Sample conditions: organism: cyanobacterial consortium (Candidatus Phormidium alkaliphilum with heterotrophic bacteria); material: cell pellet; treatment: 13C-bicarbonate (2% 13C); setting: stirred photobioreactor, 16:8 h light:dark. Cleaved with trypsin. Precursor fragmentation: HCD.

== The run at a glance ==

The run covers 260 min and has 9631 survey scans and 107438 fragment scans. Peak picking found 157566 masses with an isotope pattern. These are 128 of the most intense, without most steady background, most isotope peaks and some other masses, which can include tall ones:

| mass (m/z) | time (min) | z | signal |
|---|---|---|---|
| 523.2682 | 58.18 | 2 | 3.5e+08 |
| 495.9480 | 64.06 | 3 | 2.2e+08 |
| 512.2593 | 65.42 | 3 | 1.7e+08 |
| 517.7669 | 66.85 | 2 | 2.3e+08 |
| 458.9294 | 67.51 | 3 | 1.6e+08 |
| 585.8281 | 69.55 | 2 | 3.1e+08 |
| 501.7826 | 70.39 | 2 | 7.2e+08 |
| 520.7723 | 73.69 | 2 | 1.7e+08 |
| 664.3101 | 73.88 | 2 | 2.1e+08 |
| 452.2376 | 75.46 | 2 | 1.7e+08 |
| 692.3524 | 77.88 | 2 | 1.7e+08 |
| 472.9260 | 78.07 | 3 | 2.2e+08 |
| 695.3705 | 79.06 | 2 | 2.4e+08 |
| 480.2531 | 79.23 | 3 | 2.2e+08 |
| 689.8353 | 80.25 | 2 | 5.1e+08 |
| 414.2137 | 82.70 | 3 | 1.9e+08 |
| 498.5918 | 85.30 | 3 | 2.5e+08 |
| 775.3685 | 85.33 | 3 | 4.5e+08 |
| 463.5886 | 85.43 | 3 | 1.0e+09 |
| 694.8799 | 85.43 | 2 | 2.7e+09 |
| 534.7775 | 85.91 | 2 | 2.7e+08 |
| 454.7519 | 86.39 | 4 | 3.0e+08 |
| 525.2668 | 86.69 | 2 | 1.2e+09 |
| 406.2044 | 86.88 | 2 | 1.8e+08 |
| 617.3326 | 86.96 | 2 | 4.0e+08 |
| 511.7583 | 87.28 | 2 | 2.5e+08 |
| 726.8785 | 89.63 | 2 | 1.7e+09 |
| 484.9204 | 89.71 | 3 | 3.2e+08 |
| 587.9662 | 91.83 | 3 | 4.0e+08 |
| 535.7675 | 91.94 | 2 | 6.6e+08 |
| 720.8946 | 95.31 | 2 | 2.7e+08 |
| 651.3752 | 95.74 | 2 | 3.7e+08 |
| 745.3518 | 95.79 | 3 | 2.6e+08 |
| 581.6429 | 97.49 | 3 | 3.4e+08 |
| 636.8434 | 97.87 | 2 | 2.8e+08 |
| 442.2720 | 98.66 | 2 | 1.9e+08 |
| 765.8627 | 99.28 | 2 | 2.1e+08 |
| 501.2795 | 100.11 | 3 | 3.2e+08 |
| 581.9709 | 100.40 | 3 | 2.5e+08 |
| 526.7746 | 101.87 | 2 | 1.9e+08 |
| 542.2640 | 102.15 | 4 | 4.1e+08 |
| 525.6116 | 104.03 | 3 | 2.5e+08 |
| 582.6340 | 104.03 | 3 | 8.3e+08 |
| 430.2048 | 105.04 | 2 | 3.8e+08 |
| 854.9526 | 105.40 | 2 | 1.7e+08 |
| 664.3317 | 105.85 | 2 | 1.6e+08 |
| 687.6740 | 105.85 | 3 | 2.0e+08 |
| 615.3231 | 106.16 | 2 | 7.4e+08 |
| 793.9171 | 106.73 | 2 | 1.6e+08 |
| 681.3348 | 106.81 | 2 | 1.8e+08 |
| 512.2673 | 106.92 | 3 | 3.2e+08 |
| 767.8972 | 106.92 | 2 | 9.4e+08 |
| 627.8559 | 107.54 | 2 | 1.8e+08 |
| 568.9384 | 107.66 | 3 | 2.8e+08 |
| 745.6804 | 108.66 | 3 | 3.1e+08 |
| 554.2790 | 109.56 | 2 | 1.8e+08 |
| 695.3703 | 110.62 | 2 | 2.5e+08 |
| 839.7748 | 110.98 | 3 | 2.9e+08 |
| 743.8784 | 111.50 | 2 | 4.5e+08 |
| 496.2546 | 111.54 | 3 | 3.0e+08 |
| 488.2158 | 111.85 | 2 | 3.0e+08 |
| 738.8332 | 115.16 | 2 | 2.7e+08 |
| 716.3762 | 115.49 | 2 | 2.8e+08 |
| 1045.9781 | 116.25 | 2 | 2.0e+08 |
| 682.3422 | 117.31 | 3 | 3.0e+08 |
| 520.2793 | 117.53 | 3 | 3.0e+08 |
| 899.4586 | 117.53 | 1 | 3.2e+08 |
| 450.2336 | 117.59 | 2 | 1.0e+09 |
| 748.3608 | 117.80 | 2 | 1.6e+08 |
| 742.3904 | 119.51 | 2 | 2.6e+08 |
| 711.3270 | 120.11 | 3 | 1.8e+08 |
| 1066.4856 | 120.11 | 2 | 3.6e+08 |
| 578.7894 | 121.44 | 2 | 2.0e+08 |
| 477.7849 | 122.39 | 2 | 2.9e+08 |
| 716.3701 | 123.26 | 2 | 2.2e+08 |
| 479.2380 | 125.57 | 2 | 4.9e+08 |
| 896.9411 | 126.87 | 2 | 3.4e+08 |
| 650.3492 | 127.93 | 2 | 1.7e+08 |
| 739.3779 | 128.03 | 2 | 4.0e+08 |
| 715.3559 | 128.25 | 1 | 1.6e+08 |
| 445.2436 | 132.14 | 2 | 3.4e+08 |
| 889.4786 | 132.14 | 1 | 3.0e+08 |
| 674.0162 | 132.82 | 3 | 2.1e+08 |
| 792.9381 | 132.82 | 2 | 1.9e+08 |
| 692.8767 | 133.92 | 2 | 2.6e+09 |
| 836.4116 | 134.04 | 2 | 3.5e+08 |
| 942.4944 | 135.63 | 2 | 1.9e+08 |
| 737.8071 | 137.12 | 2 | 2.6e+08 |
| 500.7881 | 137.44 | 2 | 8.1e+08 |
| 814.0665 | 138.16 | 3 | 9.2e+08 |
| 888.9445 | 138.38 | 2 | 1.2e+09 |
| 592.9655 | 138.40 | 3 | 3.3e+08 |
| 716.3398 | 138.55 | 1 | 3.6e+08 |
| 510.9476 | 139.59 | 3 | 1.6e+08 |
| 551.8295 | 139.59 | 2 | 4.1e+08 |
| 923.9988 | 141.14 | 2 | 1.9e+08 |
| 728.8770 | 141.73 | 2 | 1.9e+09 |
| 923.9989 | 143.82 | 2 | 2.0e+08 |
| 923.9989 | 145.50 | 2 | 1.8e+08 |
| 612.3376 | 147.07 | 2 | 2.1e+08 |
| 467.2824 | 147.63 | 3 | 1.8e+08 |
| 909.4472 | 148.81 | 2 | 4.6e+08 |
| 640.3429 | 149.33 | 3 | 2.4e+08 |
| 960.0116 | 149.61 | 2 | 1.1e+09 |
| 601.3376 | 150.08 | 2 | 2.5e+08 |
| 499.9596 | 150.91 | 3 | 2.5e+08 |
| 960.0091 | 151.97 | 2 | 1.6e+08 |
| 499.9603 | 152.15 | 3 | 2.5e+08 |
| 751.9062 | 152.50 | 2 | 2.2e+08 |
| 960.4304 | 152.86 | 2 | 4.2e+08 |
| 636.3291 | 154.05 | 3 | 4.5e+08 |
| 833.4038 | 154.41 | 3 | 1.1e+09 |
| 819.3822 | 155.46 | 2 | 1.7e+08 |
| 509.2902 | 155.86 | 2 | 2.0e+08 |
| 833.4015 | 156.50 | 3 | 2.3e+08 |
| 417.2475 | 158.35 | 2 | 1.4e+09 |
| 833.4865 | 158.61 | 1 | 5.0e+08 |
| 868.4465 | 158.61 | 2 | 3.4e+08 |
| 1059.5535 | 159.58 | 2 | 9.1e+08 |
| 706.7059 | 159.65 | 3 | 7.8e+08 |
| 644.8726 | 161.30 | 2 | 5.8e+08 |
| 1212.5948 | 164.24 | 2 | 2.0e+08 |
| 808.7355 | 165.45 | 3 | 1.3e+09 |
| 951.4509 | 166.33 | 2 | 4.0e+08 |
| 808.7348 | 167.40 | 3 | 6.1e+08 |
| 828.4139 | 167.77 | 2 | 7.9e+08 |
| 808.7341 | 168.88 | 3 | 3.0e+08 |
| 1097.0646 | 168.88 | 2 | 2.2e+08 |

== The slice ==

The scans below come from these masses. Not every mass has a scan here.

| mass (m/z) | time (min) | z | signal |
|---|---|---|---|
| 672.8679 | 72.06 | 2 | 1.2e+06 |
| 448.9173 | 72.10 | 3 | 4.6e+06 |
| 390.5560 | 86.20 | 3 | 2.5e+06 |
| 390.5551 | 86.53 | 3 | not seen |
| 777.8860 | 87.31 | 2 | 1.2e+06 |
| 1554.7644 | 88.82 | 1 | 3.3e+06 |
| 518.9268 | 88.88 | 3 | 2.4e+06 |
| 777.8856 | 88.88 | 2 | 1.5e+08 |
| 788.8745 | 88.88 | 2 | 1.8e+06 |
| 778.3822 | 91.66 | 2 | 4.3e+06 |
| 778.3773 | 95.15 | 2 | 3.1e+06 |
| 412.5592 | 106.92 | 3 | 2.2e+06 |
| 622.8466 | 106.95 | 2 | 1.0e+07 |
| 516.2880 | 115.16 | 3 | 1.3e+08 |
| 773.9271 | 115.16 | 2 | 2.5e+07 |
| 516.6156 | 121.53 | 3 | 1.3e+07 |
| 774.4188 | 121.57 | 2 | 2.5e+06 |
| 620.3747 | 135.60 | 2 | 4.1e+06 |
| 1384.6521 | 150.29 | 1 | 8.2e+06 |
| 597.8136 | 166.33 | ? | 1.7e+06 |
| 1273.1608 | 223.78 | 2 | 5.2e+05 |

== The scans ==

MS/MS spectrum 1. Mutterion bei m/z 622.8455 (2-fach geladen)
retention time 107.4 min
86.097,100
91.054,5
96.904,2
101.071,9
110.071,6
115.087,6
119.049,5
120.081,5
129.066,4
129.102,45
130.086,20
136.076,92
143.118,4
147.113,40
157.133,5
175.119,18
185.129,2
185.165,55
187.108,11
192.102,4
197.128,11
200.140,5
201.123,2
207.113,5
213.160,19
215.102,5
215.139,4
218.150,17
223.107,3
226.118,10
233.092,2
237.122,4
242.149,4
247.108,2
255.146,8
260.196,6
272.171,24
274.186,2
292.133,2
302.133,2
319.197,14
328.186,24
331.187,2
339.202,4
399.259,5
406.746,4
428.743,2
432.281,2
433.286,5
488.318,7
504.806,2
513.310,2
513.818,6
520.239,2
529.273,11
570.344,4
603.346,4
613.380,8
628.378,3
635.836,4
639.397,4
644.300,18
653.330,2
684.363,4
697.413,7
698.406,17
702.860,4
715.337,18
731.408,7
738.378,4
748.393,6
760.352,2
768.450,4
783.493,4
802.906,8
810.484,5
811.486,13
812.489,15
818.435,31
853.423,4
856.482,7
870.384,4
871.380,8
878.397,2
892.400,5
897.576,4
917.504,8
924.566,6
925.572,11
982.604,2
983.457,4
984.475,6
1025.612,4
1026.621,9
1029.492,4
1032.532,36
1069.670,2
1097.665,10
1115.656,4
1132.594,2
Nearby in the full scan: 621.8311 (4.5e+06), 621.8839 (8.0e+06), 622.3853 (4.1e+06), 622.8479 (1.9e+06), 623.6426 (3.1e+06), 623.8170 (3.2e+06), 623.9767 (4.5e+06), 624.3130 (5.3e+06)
Fragment annotation: 86.097 -> imm L/I, 101.071 -> imm Q, 175.119 -> y(1), 185.165 -> a(2), 213.160 -> b(2), 274.186 -> y(2), 302.133 -> int(DVS), 328.186 -> b(3), 488.318 -> y(4), 603.346 -> y(5), 731.408 -> y(6), 818.435 -> y(7), 917.504 -> y(8), 1032.532 -> y(9)
Ranking:
1) LVDVSQDTIVR	0.99

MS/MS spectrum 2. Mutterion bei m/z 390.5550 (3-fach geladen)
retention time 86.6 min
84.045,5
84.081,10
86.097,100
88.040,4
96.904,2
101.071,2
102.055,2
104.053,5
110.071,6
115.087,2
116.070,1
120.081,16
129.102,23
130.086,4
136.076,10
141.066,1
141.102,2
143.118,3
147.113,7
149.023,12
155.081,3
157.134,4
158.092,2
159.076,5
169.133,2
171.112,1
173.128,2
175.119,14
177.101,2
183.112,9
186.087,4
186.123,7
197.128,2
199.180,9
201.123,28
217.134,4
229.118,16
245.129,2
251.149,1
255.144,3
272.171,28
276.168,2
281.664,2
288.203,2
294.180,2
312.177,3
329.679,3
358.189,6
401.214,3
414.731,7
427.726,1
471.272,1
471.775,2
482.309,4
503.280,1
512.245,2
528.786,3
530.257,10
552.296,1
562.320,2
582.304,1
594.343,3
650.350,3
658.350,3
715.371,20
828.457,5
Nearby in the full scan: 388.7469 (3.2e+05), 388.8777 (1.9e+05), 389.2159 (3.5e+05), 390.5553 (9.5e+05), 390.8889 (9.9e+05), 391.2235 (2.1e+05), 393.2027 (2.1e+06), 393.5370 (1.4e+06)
Fragment annotation: 84.045 -> imm E-H2O, 84.081 -> imm K-NH3, 86.097 -> imm L/I, 88.040 -> imm D, 102.055 -> imm E, 143.118 -> int(LG-CO), 158.092 -> y(1)-NH3, 171.112 -> int(LG), 175.119 -> y(1), 186.123 -> int(GK), 201.123 -> a(2), 229.118 -> b(2), 255.144 -> y(2)-NH3, 272.171 -> y(2), 329.679 -> y(5) 2+, 358.189 -> y(6) 2+, 401.214 -> y(3), 414.731 -> y(7) 2+, 471.272 -> y(8) 2+, 512.245 -> y(4)-H2O, 528.786 -> y(9) 2+, 530.257 -> y(4), 658.350 -> y(5), 715.371 -> y(6), 828.457 -> y(7)
Ranking:
1) LDLLGKEEPR	0.99

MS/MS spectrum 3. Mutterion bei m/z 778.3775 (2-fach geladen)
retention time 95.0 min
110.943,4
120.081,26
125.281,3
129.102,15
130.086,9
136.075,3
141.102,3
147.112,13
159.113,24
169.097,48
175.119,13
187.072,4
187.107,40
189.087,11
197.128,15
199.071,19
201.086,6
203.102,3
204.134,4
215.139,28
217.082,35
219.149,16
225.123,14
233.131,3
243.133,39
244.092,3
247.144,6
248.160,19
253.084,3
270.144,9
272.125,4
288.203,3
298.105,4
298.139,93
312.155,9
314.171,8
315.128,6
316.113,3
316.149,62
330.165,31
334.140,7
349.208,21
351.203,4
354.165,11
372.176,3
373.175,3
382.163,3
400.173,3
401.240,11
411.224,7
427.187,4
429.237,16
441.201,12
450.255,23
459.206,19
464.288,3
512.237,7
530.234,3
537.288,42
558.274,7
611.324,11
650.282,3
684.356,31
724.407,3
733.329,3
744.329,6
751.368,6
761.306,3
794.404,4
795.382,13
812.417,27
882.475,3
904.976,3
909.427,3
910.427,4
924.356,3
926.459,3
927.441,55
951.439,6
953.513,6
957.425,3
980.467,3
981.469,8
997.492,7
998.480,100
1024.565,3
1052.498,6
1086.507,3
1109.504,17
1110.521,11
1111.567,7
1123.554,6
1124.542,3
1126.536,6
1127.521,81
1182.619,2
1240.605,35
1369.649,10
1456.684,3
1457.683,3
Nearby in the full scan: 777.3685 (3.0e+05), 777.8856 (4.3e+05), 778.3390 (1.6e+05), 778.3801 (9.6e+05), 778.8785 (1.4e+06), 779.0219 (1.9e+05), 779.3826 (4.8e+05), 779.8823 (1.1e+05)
Fragment annotation: 120.081 -> imm F, 129.102 -> y(1)-H2O, 130.086 -> y(1)-NH3, 147.112 -> y(1), 159.113 -> a(2), 169.097 -> b(2)-H2O, 187.072 -> int(AN[+0.9840]), 187.107 -> b(2), 189.087 -> int(ST), 199.071 -> int(SE-H2O), 201.086 -> int(EA), 203.102 -> int(TT), 215.139 -> int(EL-CO), 217.082 -> int(SE), 225.123 -> int(EL-H2O), 243.133 -> int(EL), 244.092 -> int(N[+0.9840]Q), 248.160 -> y(2), 298.105 -> int(EAN[+0.9840]-H2O), 298.139 -> b(3)-H2O, 312.155 -> int(SEL-H2O), 314.171 -> int(LEA), 315.128 -> int(AN[+0.9840]Q), 316.113 -> int(EAN[+0.9840]), 316.149 -> b(3), 330.165 -> int(SEL), 349.208 -> y(3), 354.165 -> int(ELE-H2O), 372.176 -> int(ELE), 401.240 -> a(4), 411.224 -> b(4)-H2O, 429.237 -> b(4), 450.255 -> y(4), 459.206 -> int(SELE), 537.288 -> y(5), 558.274 -> b(5), 684.356 -> y(6), 794.404 -> y(7)-H2O, 795.382 -> y(7)-NH3, 812.417 -> y(7), 909.427 -> y(8)-H2O, 927.441 -> y(8), 980.467 -> y(9)-H2O, 998.480 -> y(9), 1109.504 -> y(10)-H2O, 1127.521 -> y(10), 1240.605 -> y(11), 1369.649 -> y(12), 1456.684 -> y(13), 1457.683 -> y(13) isotope
Ranking:
1) VSELEAN[+0.9840]QFSTTTK	0.99

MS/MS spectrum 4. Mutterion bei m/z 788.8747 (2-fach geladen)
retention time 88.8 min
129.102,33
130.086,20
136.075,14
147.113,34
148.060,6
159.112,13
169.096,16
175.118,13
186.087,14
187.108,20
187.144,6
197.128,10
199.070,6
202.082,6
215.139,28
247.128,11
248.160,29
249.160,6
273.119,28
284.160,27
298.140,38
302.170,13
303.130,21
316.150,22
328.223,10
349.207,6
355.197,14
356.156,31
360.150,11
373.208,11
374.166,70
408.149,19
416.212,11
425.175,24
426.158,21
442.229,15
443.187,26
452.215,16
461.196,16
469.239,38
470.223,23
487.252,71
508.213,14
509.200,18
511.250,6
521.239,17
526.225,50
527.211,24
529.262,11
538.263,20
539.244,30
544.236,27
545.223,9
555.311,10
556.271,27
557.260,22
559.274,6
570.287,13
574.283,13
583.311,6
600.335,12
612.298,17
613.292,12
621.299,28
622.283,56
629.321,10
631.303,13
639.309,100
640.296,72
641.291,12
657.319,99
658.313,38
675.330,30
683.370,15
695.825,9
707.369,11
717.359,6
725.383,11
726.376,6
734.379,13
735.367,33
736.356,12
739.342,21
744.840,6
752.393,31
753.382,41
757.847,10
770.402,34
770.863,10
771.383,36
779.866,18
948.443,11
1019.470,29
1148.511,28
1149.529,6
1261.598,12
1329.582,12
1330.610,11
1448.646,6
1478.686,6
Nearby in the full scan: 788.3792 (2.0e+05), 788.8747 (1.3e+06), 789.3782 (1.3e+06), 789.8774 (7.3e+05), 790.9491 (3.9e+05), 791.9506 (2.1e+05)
Fragment annotation: none made
Ranking: no peptide assigned

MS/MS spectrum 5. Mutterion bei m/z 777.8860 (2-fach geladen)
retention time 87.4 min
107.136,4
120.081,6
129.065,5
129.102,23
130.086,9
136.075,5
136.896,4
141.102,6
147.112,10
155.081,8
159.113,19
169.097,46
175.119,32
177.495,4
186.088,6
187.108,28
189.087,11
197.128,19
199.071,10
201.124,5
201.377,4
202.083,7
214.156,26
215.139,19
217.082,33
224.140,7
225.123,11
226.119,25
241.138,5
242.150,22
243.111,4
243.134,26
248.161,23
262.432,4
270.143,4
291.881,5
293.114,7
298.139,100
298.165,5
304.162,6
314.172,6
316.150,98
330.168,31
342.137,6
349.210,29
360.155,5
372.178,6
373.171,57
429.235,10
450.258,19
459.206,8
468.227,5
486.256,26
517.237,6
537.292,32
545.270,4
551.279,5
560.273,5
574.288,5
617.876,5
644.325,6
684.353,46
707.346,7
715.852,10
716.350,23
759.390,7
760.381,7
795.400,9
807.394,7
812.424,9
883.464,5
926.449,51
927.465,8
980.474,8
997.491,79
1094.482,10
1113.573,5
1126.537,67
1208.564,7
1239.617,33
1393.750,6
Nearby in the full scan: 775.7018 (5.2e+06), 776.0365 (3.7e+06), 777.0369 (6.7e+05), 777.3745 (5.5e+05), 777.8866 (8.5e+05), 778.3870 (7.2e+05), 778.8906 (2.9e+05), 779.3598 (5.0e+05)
Relative to scan 3, this peptide measures about 0.98 Da lighter. Recurring here: scan 3's b(4), y(1), y(2), y(3), y(4), y(5), y(6) and y(7). Shifted by that mass: that scan's y(8) to 926.449, y(9) to 997.491, y(10) to 1126.537, y(11) to 1239.617.
Fragment annotation: 120.081 -> imm F, 129.102 -> y(1)-H2O, 130.086 -> y(1)-NH3, 147.112 -> y(1), 159.113 -> a(2), 169.097 -> b(2)-H2O, 186.088 -> int(AN), 187.108 -> b(2), 189.087 -> int(ST), 199.071 -> int(SE-H2O), 215.139 -> int(EL-CO), 217.082 -> int(SE), 225.123 -> int(EL-H2O), 243.111 -> int(NQ), 243.134 -> int(EL), 248.161 -> y(2), 298.139 -> b(3)-H2O, 314.172 -> int(LEA), 316.150 -> b(3), 330.168 -> int(SEL), 349.210 -> y(3), 372.178 -> int(ELE), 429.235 -> b(4), 450.258 -> y(4), 459.206 -> int(SELE), 537.292 -> y(5), 684.353 -> y(6), 795.400 -> y(7)-NH3, 812.424 -> y(7), 926.449 -> y(8), 980.474 -> y(9)-NH3, 997.491 -> y(9), 1126.537 -> y(10), 1239.617 -> y(11)
Ranking:
1) VSELEANQFSTTTK	0.99

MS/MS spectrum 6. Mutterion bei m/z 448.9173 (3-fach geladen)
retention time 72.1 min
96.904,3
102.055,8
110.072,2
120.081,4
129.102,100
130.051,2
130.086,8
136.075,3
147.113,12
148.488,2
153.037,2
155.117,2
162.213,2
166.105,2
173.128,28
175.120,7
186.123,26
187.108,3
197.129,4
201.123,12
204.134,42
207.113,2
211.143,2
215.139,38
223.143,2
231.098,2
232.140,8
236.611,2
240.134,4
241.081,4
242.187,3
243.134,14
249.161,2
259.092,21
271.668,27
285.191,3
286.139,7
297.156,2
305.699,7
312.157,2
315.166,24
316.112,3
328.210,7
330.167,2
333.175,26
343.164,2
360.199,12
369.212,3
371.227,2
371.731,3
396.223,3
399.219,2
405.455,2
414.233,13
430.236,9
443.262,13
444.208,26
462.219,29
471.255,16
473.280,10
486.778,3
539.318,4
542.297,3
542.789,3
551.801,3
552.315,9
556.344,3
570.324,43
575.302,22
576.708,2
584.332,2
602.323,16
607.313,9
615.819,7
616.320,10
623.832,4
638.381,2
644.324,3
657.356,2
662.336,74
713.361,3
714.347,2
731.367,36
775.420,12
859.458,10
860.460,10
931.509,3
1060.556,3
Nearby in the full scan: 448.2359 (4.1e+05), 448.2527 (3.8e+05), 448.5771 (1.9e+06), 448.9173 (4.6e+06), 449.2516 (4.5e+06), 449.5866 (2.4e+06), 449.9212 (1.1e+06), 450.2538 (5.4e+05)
Fragment annotation: 102.055 -> imm E, 129.102 -> a(2), 130.086 -> y(1)-NH3, 147.113 -> y(1), 173.128 -> int(IS-CO), 186.123 -> y(2)-H2O, 187.108 -> y(2)-NH3, 201.123 -> int(IS), 204.134 -> y(2), 215.139 -> int(LE-CO), 231.098 -> int(EE-CO), 241.081 -> int(EE-H2O), 243.134 -> int(LE), 259.092 -> int(EE), 285.191 -> b(3), 286.139 -> int(EGV), 312.157 -> int(SLE-H2O), 315.166 -> y(3)-H2O, 316.112 -> int(EEG), 330.167 -> int(SLE), 333.175 -> y(3), 396.223 -> b(4)-H2O, 414.233 -> b(4), 443.262 -> a(5), 444.208 -> y(4)-H2O, 462.219 -> y(4), 471.255 -> b(5), 552.315 -> b(6)-H2O, 570.324 -> b(6), 575.302 -> y(5), 644.324 -> y(6)-H2O, 662.336 -> y(6), 775.420 -> y(7), 931.509 -> y(9), 1060.556 -> y(10)
Ranking:
1) VGKEGVISLEEGK	0.99

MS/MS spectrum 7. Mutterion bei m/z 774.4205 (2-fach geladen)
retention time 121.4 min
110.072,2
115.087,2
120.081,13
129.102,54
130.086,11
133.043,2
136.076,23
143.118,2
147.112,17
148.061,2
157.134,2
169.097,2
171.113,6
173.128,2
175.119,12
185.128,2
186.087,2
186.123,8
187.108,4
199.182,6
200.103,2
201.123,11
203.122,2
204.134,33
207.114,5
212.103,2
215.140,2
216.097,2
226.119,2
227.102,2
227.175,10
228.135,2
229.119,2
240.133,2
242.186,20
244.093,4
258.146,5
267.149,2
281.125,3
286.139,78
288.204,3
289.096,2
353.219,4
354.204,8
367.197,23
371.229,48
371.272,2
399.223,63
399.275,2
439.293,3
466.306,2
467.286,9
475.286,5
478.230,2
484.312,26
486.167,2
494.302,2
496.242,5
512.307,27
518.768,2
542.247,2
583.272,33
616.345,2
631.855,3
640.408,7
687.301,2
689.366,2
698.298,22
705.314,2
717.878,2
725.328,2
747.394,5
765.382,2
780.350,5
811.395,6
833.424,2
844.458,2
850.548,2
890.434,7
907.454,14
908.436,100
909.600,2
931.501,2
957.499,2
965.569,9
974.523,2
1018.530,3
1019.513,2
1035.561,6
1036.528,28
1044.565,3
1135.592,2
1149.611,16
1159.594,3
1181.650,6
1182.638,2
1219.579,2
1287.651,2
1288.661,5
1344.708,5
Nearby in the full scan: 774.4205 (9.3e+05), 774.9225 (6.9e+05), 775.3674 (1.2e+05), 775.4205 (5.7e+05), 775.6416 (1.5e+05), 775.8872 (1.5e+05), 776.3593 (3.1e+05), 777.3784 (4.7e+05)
Fragment annotation: 129.102 -> y(1)-H2O, 130.086 -> y(1)-NH3, 136.076 -> imm Y, 143.118 -> a(2), 147.112 -> y(1), 171.113 -> b(2), 186.123 -> y(2)-H2O, 187.108 -> y(2)-NH3, 199.182 -> int(IL-CO), 201.123 -> int(DI-CO), 204.134 -> y(2), 227.175 -> int(IL), 229.119 -> int(DI), 242.186 -> int(LK), 258.146 -> a(3), 286.139 -> b(3), 367.197 -> y(3), 371.229 -> a(4), 399.223 -> b(4), 478.230 -> y(4)-H2O, 484.312 -> a(5), 494.302 -> b(5)-H2O, 496.242 -> y(4), 512.307 -> b(5), 518.768 -> y(9) 2+, 542.247 -> int(PLN[+0.9840]SE), 583.272 -> y(5), 631.855 -> y(11) 2+, 640.408 -> b(6), 689.366 -> y(12) 2+, 698.298 -> y(6), 717.878 -> y(13) 2+, 811.395 -> y(7), 850.548 -> b(8), 890.434 -> y(8)-H2O, 908.436 -> y(8), 965.569 -> b(9), 1018.530 -> y(9)-H2O, 1019.513 -> y(9)-NH3, 1035.561 -> b(10)-NH3, 1036.528 -> y(9), 1149.611 -> y(10), 1181.650 -> b(11), 1344.708 -> b(12)
Ranking:
1) LGDILKPLN[+0.9840]SEYGK	0.99

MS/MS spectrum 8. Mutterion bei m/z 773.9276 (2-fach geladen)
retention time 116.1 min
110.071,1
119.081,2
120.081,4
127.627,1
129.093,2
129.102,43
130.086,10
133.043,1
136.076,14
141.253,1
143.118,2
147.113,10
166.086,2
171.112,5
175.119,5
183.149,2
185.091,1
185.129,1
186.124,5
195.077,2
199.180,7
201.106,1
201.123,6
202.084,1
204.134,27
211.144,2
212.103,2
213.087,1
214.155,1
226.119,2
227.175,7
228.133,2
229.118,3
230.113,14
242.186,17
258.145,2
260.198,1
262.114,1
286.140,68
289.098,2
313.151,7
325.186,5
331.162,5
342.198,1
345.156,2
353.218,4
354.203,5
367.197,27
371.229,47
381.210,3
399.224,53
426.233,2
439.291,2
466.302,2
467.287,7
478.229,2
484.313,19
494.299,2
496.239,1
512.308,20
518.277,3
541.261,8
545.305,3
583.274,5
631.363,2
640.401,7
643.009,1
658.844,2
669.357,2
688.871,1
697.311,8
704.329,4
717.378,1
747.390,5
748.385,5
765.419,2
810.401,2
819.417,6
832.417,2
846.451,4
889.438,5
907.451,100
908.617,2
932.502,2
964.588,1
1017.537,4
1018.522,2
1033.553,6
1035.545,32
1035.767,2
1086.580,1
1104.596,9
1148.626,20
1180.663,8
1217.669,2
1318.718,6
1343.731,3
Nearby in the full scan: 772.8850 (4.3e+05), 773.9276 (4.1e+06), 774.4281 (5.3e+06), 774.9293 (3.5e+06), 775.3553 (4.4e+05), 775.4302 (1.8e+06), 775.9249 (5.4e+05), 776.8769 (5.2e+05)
Compared with scan 7, this peptide measures about 0.99 Da lighter. Recurring here: that scan's b(4), b(5), b(6), y(1), y(2), y(3), y(4) and y(5). Shifted by that mass: that scan's b(9) to 964.588, b(11) to 1180.663, b(12) to 1343.731, y(6) to 697.311, y(7) to 810.401.
Fragment annotation: 129.102 -> y(1)-H2O, 130.086 -> y(1)-NH3, 136.076 -> imm Y, 143.118 -> a(2), 147.113 -> y(1), 171.112 -> b(2), 183.149 -> int(PL-CO), 186.124 -> y(2)-H2O, 199.180 -> int(IL-CO), 201.123 -> int(DI-CO), 202.084 -> int(NS), 204.134 -> y(2), 211.144 -> int(PL), 227.175 -> int(IL), 228.133 -> int(LN), 229.118 -> int(DI), 242.186 -> int(LK), 258.145 -> a(3), 286.140 -> b(3), 325.186 -> int(PLN), 367.197 -> y(3), 371.229 -> a(4), 381.210 -> b(4)-H2O, 399.224 -> b(4), 478.229 -> y(4)-H2O, 484.313 -> a(5), 494.299 -> b(5)-H2O, 496.239 -> y(4), 512.308 -> b(5), 518.277 -> y(9) 2+, 541.261 -> int(PLNSE), 583.274 -> y(5), 631.363 -> y(11) 2+, 640.401 -> b(6), 688.871 -> y(12) 2+, 697.311 -> y(6), 704.329 -> int(PLNSEY), 717.378 -> y(13) 2+, 765.419 -> p-NH3 2+, 810.401 -> y(7), 889.438 -> y(8)-H2O, 907.451 -> y(8), 964.588 -> b(9), 1017.537 -> y(9)-H2O, 1018.522 -> y(9)-NH3, 1035.545 -> y(9), 1148.626 -> y(10), 1180.663 -> b(11), 1343.731 -> b(12)
Ranking:
1) LGDILKPLNSEYGK	0.99

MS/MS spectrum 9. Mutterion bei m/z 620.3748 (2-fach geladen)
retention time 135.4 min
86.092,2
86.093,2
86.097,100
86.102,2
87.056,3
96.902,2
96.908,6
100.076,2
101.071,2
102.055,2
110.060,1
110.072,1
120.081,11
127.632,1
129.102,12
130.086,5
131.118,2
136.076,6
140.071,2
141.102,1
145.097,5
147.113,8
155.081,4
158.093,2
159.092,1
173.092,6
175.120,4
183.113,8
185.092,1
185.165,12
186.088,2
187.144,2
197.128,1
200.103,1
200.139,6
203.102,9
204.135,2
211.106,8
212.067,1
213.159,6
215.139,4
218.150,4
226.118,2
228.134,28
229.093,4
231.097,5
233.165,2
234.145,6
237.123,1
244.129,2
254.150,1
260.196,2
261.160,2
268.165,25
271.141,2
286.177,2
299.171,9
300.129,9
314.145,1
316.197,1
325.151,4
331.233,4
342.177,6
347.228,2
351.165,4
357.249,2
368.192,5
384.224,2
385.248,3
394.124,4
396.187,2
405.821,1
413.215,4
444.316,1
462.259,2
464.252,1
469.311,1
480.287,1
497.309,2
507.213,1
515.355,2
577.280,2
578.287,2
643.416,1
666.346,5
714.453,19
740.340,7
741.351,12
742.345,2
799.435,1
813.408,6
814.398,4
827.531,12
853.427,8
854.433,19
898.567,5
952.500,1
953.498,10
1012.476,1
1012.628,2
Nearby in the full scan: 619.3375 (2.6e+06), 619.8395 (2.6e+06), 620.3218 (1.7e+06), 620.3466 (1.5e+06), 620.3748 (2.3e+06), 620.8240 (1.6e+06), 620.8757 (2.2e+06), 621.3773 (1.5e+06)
Fragment annotation: 86.097 -> imm L/I, 87.056 -> imm N, 101.071 -> imm Q, 129.102 -> y(1)-H2O, 130.086 -> y(1)-NH3, 147.113 -> y(1), 158.093 -> int(NA-CO), 186.088 -> int(NA), 200.103 -> int(AQ), 200.139 -> a(2), 211.106 -> b(2)-NH3, 218.150 -> y(2), 228.134 -> b(2), 229.093 -> int(NN), 271.141 -> int(AQA), 299.171 -> int(NAI), 300.129 -> int(NNA), 325.151 -> b(3)-NH3, 331.233 -> y(3), 342.177 -> b(3), 384.224 -> int(AIAQ), 396.187 -> b(4)-NH3, 413.215 -> b(4), 444.316 -> y(4), 515.355 -> y(5), 643.416 -> y(6), 714.453 -> y(7), 827.531 -> y(8), 898.567 -> y(9), 1012.628 -> y(10)
Ranking:
1) INNAIAQALLAK	0.99
Likely interfering peptide: ATLVIYDDLSK, 2+, precursor 619.34. Ions: 173.092 -> b(2), 234.145 -> y(2), 286.177 -> b(3), 347.228 -> y(3), 462.259 -> y(4), 577.280 -> y(5), 853.427 -> y(7), 952.500 -> y(8)

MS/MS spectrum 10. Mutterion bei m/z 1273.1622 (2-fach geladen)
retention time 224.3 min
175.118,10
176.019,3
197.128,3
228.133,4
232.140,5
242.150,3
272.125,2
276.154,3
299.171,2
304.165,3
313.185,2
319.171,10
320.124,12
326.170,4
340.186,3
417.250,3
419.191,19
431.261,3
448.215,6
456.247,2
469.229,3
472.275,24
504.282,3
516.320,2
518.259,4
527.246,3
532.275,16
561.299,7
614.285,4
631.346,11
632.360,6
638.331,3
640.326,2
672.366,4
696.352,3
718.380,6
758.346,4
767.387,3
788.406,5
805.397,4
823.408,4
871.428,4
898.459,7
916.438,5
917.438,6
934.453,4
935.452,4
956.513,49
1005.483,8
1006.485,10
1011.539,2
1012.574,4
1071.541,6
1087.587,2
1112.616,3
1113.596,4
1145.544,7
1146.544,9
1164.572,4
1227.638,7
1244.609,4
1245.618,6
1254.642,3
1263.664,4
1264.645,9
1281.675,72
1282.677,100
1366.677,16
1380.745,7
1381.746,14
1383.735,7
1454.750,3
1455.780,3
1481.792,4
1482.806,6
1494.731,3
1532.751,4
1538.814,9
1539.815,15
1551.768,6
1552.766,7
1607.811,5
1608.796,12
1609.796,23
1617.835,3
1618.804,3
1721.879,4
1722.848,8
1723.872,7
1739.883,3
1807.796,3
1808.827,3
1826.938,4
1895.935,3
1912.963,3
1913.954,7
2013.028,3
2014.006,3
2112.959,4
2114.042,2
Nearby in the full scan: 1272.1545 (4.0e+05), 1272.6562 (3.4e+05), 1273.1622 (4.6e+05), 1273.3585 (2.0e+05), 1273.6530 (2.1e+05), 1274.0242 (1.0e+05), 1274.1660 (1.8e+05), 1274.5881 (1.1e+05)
Fragment annotation: 175.118 -> y(1), 197.128 -> int(VP), 228.133 -> int(NI), 232.140 -> y(2), 299.171 -> int(ANI), 304.165 -> int(GFV), 319.171 -> y(3), 320.124 -> b(3), 326.170 -> int(PID), 417.250 -> int(GFVI), 419.191 -> b(4), 448.215 -> y(4), 504.282 -> a(5), 532.275 -> b(5), 561.299 -> y(5), 631.346 -> b(6), 718.380 -> b(7), 805.397 -> b(8), 916.438 -> b(9)-H2O, 917.438 -> b(9)-H2O isotope, 934.453 -> b(9), 935.452 -> b(9) isotope, 956.513 -> y(9), 1005.483 -> b(10), 1006.485 -> b(10) isotope, 1071.541 -> y(10), 1145.544 -> b(12)-H2O, 1146.544 -> b(12)-H2O isotope, 1244.609 -> b(13)-H2O, 1245.618 -> b(13)-H2O isotope, 1264.645 -> y(12)-NH3, 1281.675 -> y(12), 1282.677 -> y(12) isotope, 1380.745 -> y(13), 1381.746 -> y(13) isotope, 1454.750 -> b(15)-H2O, 1481.792 -> y(14), 1482.806 -> y(14) isotope, 1538.814 -> y(15), 1539.815 -> y(15) isotope, 1721.879 -> y(17)-NH3, 1895.935 -> y(19)-NH3, 1912.963 -> y(19), 1913.954 -> y(19) isotope
Ranking:
1) DGFVIVSSEAGTVPIDPANILESGR via the M+2 peak	0.99

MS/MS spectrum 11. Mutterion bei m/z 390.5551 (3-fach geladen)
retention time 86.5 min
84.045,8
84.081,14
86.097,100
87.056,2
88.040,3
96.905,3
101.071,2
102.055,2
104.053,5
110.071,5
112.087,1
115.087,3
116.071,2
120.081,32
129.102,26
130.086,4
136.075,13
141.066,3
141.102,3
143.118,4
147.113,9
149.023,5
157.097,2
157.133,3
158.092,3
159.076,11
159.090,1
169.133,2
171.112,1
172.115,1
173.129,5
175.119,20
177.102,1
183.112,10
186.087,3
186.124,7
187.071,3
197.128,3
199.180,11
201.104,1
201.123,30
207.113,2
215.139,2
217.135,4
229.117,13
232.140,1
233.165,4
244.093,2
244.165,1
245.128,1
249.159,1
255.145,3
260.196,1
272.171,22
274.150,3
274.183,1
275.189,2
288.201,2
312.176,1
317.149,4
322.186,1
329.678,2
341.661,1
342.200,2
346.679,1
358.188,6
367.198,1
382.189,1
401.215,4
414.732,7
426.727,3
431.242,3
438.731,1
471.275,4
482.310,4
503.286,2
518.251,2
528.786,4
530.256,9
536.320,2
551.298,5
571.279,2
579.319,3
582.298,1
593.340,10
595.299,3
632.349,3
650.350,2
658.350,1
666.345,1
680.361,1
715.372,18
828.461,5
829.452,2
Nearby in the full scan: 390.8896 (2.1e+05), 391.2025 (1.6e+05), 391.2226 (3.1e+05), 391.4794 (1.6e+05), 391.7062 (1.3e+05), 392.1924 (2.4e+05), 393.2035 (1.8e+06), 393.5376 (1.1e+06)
Same precursor as scan 2 and at about the same time. Recurring here: that scan's y(5), y(5) 2+, y(6), y(6) 2+, y(7), y(7) 2+, y(8) 2+ and y(9) 2+.
Fragment annotation: 84.045 -> imm E-H2O, 84.081 -> imm K-NH3, 86.097 -> imm L/I, 88.040 -> imm D, 102.055 -> imm E, 112.087 -> imm R-NH3, 143.118 -> int(LG-CO), 158.092 -> y(1)-NH3, 171.112 -> int(LG), 175.119 -> y(1), 186.124 -> int(GK), 201.123 -> a(2), 229.117 -> b(2), 255.145 -> y(2)-NH3, 272.171 -> y(2), 329.678 -> y(5) 2+, 342.200 -> b(3), 358.188 -> y(6) 2+, 401.215 -> y(3), 414.732 -> y(7) 2+, 471.275 -> y(8) 2+, 528.786 -> y(9) 2+, 530.256 -> y(4), 658.350 -> y(5), 715.372 -> y(6), 828.461 -> y(7)
Ranking:
1) LDLLGKEEPR	0.99

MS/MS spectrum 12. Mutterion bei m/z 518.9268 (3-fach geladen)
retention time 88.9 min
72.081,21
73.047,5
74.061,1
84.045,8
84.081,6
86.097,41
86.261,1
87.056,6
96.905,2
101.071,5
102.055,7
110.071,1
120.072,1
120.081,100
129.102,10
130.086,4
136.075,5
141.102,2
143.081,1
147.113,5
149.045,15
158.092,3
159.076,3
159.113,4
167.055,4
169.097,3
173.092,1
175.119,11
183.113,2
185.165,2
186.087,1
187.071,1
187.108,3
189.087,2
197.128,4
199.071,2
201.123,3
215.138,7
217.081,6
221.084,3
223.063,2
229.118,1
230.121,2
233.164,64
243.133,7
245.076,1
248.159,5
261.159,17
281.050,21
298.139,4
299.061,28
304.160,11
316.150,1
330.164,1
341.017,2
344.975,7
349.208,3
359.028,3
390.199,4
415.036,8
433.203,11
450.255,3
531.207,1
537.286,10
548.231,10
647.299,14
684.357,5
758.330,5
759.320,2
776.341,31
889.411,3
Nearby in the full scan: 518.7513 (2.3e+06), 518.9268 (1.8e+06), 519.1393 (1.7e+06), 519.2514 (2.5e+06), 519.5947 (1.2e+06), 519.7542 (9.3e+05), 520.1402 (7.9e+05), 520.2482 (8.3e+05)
Same neutral mass as scan 5, in a different charge state. Recurring here: that scan's b(2), b(3), y(1), y(2), y(3), y(4), y(5) and y(6).
Fragment annotation: 72.081 -> imm V, 74.061 -> y(1) 2+, 84.045 -> imm E-H2O, 84.081 -> imm K-NH3, 86.097 -> imm L/I, 87.056 -> imm N, 101.071 -> imm Q, 102.055 -> imm E, 120.081 -> imm F, 129.102 -> y(1)-H2O, 130.086 -> y(1)-NH3, 147.113 -> y(1), 159.113 -> a(2), 169.097 -> b(2)-H2O, 187.108 -> b(2), 248.159 -> y(2), 298.139 -> b(3)-H2O, 316.150 -> b(3), 330.164 -> int(SEL), 349.208 -> y(3), 450.255 -> y(4), 537.286 -> y(5), 684.357 -> y(6)
Ranking:
1) VSELEANQFSTTTK	0.99
Likely interfering peptide: FLEVDEER, 2+, precursor 518.75. Ions: 175.119 -> y(1), 261.159 -> b(2), 304.160 -> y(2), 390.199 -> b(3), 433.203 -> y(3), 548.231 -> y(4), 647.299 -> y(5), 776.341 -> y(6)

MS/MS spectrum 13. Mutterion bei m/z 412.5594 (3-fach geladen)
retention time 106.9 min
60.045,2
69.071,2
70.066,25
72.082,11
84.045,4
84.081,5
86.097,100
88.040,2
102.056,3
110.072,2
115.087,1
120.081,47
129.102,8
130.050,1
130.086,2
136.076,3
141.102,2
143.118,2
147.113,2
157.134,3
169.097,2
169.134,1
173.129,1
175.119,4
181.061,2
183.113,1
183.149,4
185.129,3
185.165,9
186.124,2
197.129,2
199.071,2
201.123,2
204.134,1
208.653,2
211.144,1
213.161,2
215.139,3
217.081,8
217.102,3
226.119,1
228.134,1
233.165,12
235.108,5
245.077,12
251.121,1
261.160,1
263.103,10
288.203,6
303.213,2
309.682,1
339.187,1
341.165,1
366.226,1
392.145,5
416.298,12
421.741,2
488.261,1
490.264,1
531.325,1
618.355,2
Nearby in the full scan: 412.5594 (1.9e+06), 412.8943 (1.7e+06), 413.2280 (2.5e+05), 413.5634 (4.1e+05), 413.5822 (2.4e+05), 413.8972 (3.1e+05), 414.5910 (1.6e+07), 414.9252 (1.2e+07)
Fragment annotation: 60.045 -> imm S, 84.045 -> imm E-H2O, 84.081 -> imm K-NH3, 86.097 -> imm L/I, 88.040 -> imm D, 102.056 -> imm E, 120.081 -> imm F, 129.102 -> y(1)-H2O, 130.086 -> y(1)-NH3, 147.113 -> y(1), 173.129 -> int(IS-CO), 183.113 -> int(IS-H2O), 201.123 -> int(IS), 208.653 -> y(3) 2+, 217.081 -> int(DE-CO), 233.165 -> a(2), 235.108 -> int(FD-CO), 245.077 -> int(DE), 261.160 -> b(2), 263.103 -> int(FD), 303.213 -> y(2), 309.682 -> y(5) 2+, 366.226 -> y(6) 2+, 392.145 -> int(FDE), 416.298 -> y(3), 421.741 -> y(7)-H2O 2+, 488.261 -> y(8) 2+, 531.325 -> y(4), 618.355 -> y(5)
Ranking:
1) LFDEISDIRK	0.99

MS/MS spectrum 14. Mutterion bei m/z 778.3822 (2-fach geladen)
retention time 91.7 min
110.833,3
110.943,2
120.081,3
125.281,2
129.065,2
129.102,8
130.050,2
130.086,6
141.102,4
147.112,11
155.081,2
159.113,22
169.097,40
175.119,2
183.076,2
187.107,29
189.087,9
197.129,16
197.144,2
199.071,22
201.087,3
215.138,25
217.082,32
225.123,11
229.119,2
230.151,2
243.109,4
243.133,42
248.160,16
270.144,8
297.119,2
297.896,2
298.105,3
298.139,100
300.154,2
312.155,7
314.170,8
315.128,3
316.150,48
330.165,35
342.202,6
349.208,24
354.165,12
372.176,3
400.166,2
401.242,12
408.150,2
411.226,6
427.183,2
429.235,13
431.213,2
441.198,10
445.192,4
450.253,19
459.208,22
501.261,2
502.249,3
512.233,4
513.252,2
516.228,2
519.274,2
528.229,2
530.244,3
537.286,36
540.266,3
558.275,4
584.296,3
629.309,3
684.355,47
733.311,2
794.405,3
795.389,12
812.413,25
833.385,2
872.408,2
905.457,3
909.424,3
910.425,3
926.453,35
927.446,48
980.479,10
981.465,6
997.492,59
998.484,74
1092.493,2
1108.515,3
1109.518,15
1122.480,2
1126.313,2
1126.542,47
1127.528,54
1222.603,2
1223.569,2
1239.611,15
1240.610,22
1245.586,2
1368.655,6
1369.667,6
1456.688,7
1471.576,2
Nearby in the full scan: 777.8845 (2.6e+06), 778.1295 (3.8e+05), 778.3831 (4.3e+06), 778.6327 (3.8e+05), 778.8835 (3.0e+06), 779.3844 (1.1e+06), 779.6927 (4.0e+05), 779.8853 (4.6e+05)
The same precursor as scan 3, but 3 min earlier. The peaks in common include scan 3's y(6), y(7), y(8), y(9), y(10), y(11), y(12) and y(13).
Fragment annotation: 120.081 -> imm F, 129.102 -> y(1)-H2O, 130.086 -> y(1)-NH3, 147.112 -> y(1), 159.113 -> a(2), 169.097 -> b(2)-H2O, 183.076 -> int(EA-H2O), 187.107 -> b(2), 189.087 -> int(ST), 199.071 -> int(SE-H2O), 201.087 -> int(EA), 215.138 -> int(EL-CO), 217.082 -> int(SE), 225.123 -> int(EL-H2O), 230.151 -> y(2)-H2O, 243.133 -> int(EL), 248.160 -> y(2), 298.139 -> b(3)-H2O, 312.155 -> int(SEL-H2O), 314.170 -> int(LEA), 315.128 -> int(AN[+0.9840]Q), 316.150 -> b(3), 330.165 -> int(SEL), 349.208 -> y(3), 354.165 -> int(ELE-H2O), 372.176 -> int(ELE), 401.242 -> a(4), 411.226 -> b(4)-H2O, 429.235 -> b(4), 450.253 -> y(4), 459.208 -> int(SELE), 519.274 -> y(5)-H2O, 537.286 -> y(5), 540.266 -> b(5)-H2O, 558.275 -> b(5), 629.309 -> b(6), 684.355 -> y(6), 794.405 -> y(7)-H2O, 795.389 -> y(7)-NH3, 812.413 -> y(7), 872.408 -> b(8), 909.424 -> y(8)-H2O, 910.425 -> y(8)-NH3, 927.446 -> y(8), 980.479 -> y(9)-H2O, 981.465 -> y(9)-NH3, 998.484 -> y(9), 1109.518 -> y(10)-H2O, 1127.528 -> y(10), 1222.603 -> y(11)-H2O, 1223.569 -> y(11)-NH3, 1240.610 -> y(11), 1369.667 -> y(12), 1456.688 -> y(13)
Ranking:
1) VSELEAN[+0.9840]QFSTTTK	0.75
2) VSELEANQFSTTTK via the M+1 peak	0.20
The extra dalton could be deamidation or an isotope peak.

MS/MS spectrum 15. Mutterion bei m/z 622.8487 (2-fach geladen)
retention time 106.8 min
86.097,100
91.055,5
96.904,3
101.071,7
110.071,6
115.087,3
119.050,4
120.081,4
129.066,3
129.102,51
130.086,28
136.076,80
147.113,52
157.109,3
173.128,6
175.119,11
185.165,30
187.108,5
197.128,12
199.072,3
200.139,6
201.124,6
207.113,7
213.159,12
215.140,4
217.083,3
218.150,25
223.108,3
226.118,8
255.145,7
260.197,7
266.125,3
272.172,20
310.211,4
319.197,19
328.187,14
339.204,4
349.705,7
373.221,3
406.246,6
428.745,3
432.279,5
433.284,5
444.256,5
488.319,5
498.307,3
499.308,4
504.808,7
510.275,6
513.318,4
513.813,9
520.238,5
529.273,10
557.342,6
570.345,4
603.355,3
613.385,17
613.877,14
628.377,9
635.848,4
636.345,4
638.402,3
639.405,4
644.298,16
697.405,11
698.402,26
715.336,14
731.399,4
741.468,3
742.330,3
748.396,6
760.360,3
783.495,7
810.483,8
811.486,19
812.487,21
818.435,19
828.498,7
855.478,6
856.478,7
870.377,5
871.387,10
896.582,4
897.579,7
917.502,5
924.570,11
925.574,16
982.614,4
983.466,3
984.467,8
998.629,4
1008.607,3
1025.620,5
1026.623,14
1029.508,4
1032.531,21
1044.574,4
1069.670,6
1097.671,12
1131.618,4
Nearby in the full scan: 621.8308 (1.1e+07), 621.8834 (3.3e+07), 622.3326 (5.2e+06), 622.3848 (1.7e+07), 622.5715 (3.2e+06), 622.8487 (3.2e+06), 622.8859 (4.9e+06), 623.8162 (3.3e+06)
Same precursor as scan 1. Shared peaks include scan 1's b(2), b(3), y(1), y(4), y(6), y(7), y(8) and y(9).
Fragment annotation: 86.097 -> imm L/I, 101.071 -> imm Q, 157.109 -> y(1)-H2O, 175.119 -> y(1), 185.165 -> a(2), 213.159 -> b(2), 328.187 -> b(3), 488.319 -> y(4), 731.399 -> y(6), 818.435 -> y(7), 917.502 -> y(8), 1032.531 -> y(9)
Ranking:
1) LVDVSQDTIVR	0.99
Likely interfering peptide: RVEIAQILTAK, 2+, precursor 621.38. Ions: 147.113 -> y(1), 218.150 -> y(2), 319.197 -> y(3), 432.279 -> y(4), 498.307 -> b(4), 810.483 -> b(7)

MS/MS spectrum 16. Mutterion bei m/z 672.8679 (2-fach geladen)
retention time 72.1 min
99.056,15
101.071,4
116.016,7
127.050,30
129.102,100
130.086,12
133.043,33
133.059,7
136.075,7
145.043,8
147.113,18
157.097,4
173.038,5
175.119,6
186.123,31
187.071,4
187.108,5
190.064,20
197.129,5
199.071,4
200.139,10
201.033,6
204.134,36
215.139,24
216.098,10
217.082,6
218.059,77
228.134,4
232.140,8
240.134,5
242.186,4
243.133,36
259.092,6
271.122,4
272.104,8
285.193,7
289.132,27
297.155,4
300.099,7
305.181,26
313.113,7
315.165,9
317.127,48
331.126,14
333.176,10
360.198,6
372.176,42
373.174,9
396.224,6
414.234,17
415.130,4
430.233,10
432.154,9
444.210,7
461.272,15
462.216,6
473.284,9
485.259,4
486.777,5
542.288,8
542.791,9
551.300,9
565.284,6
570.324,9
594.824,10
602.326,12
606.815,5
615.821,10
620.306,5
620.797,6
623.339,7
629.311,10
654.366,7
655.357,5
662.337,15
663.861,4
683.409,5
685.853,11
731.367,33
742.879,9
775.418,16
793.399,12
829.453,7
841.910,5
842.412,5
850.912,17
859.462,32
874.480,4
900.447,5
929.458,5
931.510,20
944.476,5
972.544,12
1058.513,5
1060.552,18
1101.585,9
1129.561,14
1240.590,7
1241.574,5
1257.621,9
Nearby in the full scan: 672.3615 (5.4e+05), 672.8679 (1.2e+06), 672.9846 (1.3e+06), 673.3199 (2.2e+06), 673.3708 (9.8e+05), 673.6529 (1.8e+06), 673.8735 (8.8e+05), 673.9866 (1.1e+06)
The same neutral mass as scan 6, at another charge and at about the same time. Shared peaks include scan 6's y(1), y(2), y(3), y(4), y(6), y(7), y(9) and y(10).
Fragment annotation: 129.102 -> a(2), 130.086 -> y(1)-NH3, 147.113 -> y(1), 157.097 -> b(2), 186.123 -> y(2)-H2O, 187.108 -> y(2)-NH3, 204.134 -> y(2), 285.193 -> b(3), 315.165 -> y(3)-H2O, 333.176 -> y(3), 372.176 -> int(LEE), 396.224 -> b(4)-H2O, 414.234 -> b(4), 444.210 -> y(4)-H2O, 462.216 -> y(4), 570.324 -> b(6), 594.824 -> y(11) 2+, 623.339 -> y(12) 2+, 662.337 -> y(6), 663.861 -> p-H2O 2+, 683.409 -> b(7), 775.418 -> y(7), 874.480 -> y(8), 931.510 -> y(9), 1060.552 -> y(10)
Ranking:
1) VGKEGVISLEEGK	0.90

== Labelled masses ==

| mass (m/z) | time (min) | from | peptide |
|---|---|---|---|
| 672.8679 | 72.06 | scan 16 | VGKEGVISLEEGK |
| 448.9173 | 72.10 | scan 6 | VGKEGVISLEEGK |
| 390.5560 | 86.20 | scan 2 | LDLLGKEEPR |
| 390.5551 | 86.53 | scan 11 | LDLLGKEEPR |
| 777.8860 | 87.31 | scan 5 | VSELEANQFSTTTK |
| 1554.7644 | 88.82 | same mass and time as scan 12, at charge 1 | VSELEANQFSTTTK |
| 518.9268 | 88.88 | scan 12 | VSELEANQFSTTTK |
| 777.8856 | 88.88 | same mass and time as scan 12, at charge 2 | VSELEANQFSTTTK |
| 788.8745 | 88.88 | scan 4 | unassigned |
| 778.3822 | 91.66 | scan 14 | VSELEAN[+0.9840]QFSTTTK (uncertain) |
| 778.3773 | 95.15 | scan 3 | VSELEAN[+0.9840]QFSTTTK |
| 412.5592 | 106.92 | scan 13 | LFDEISDIRK |
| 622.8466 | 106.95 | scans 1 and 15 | LVDVSQDTIVR |
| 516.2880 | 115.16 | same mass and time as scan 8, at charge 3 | LGDILKPLNSEYGK |
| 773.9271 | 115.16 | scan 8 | LGDILKPLNSEYGK |
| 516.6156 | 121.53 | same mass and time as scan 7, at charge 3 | LGDILKPLN[+0.9840]SEYGK |
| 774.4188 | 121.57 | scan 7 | LGDILKPLN[+0.9840]SEYGK |
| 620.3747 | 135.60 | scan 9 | INNAIAQALLAK |
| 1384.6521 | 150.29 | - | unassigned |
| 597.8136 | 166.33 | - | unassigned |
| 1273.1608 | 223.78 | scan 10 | DGFVIVSSEAGTVPIDPANILESGR via the M+2 peak |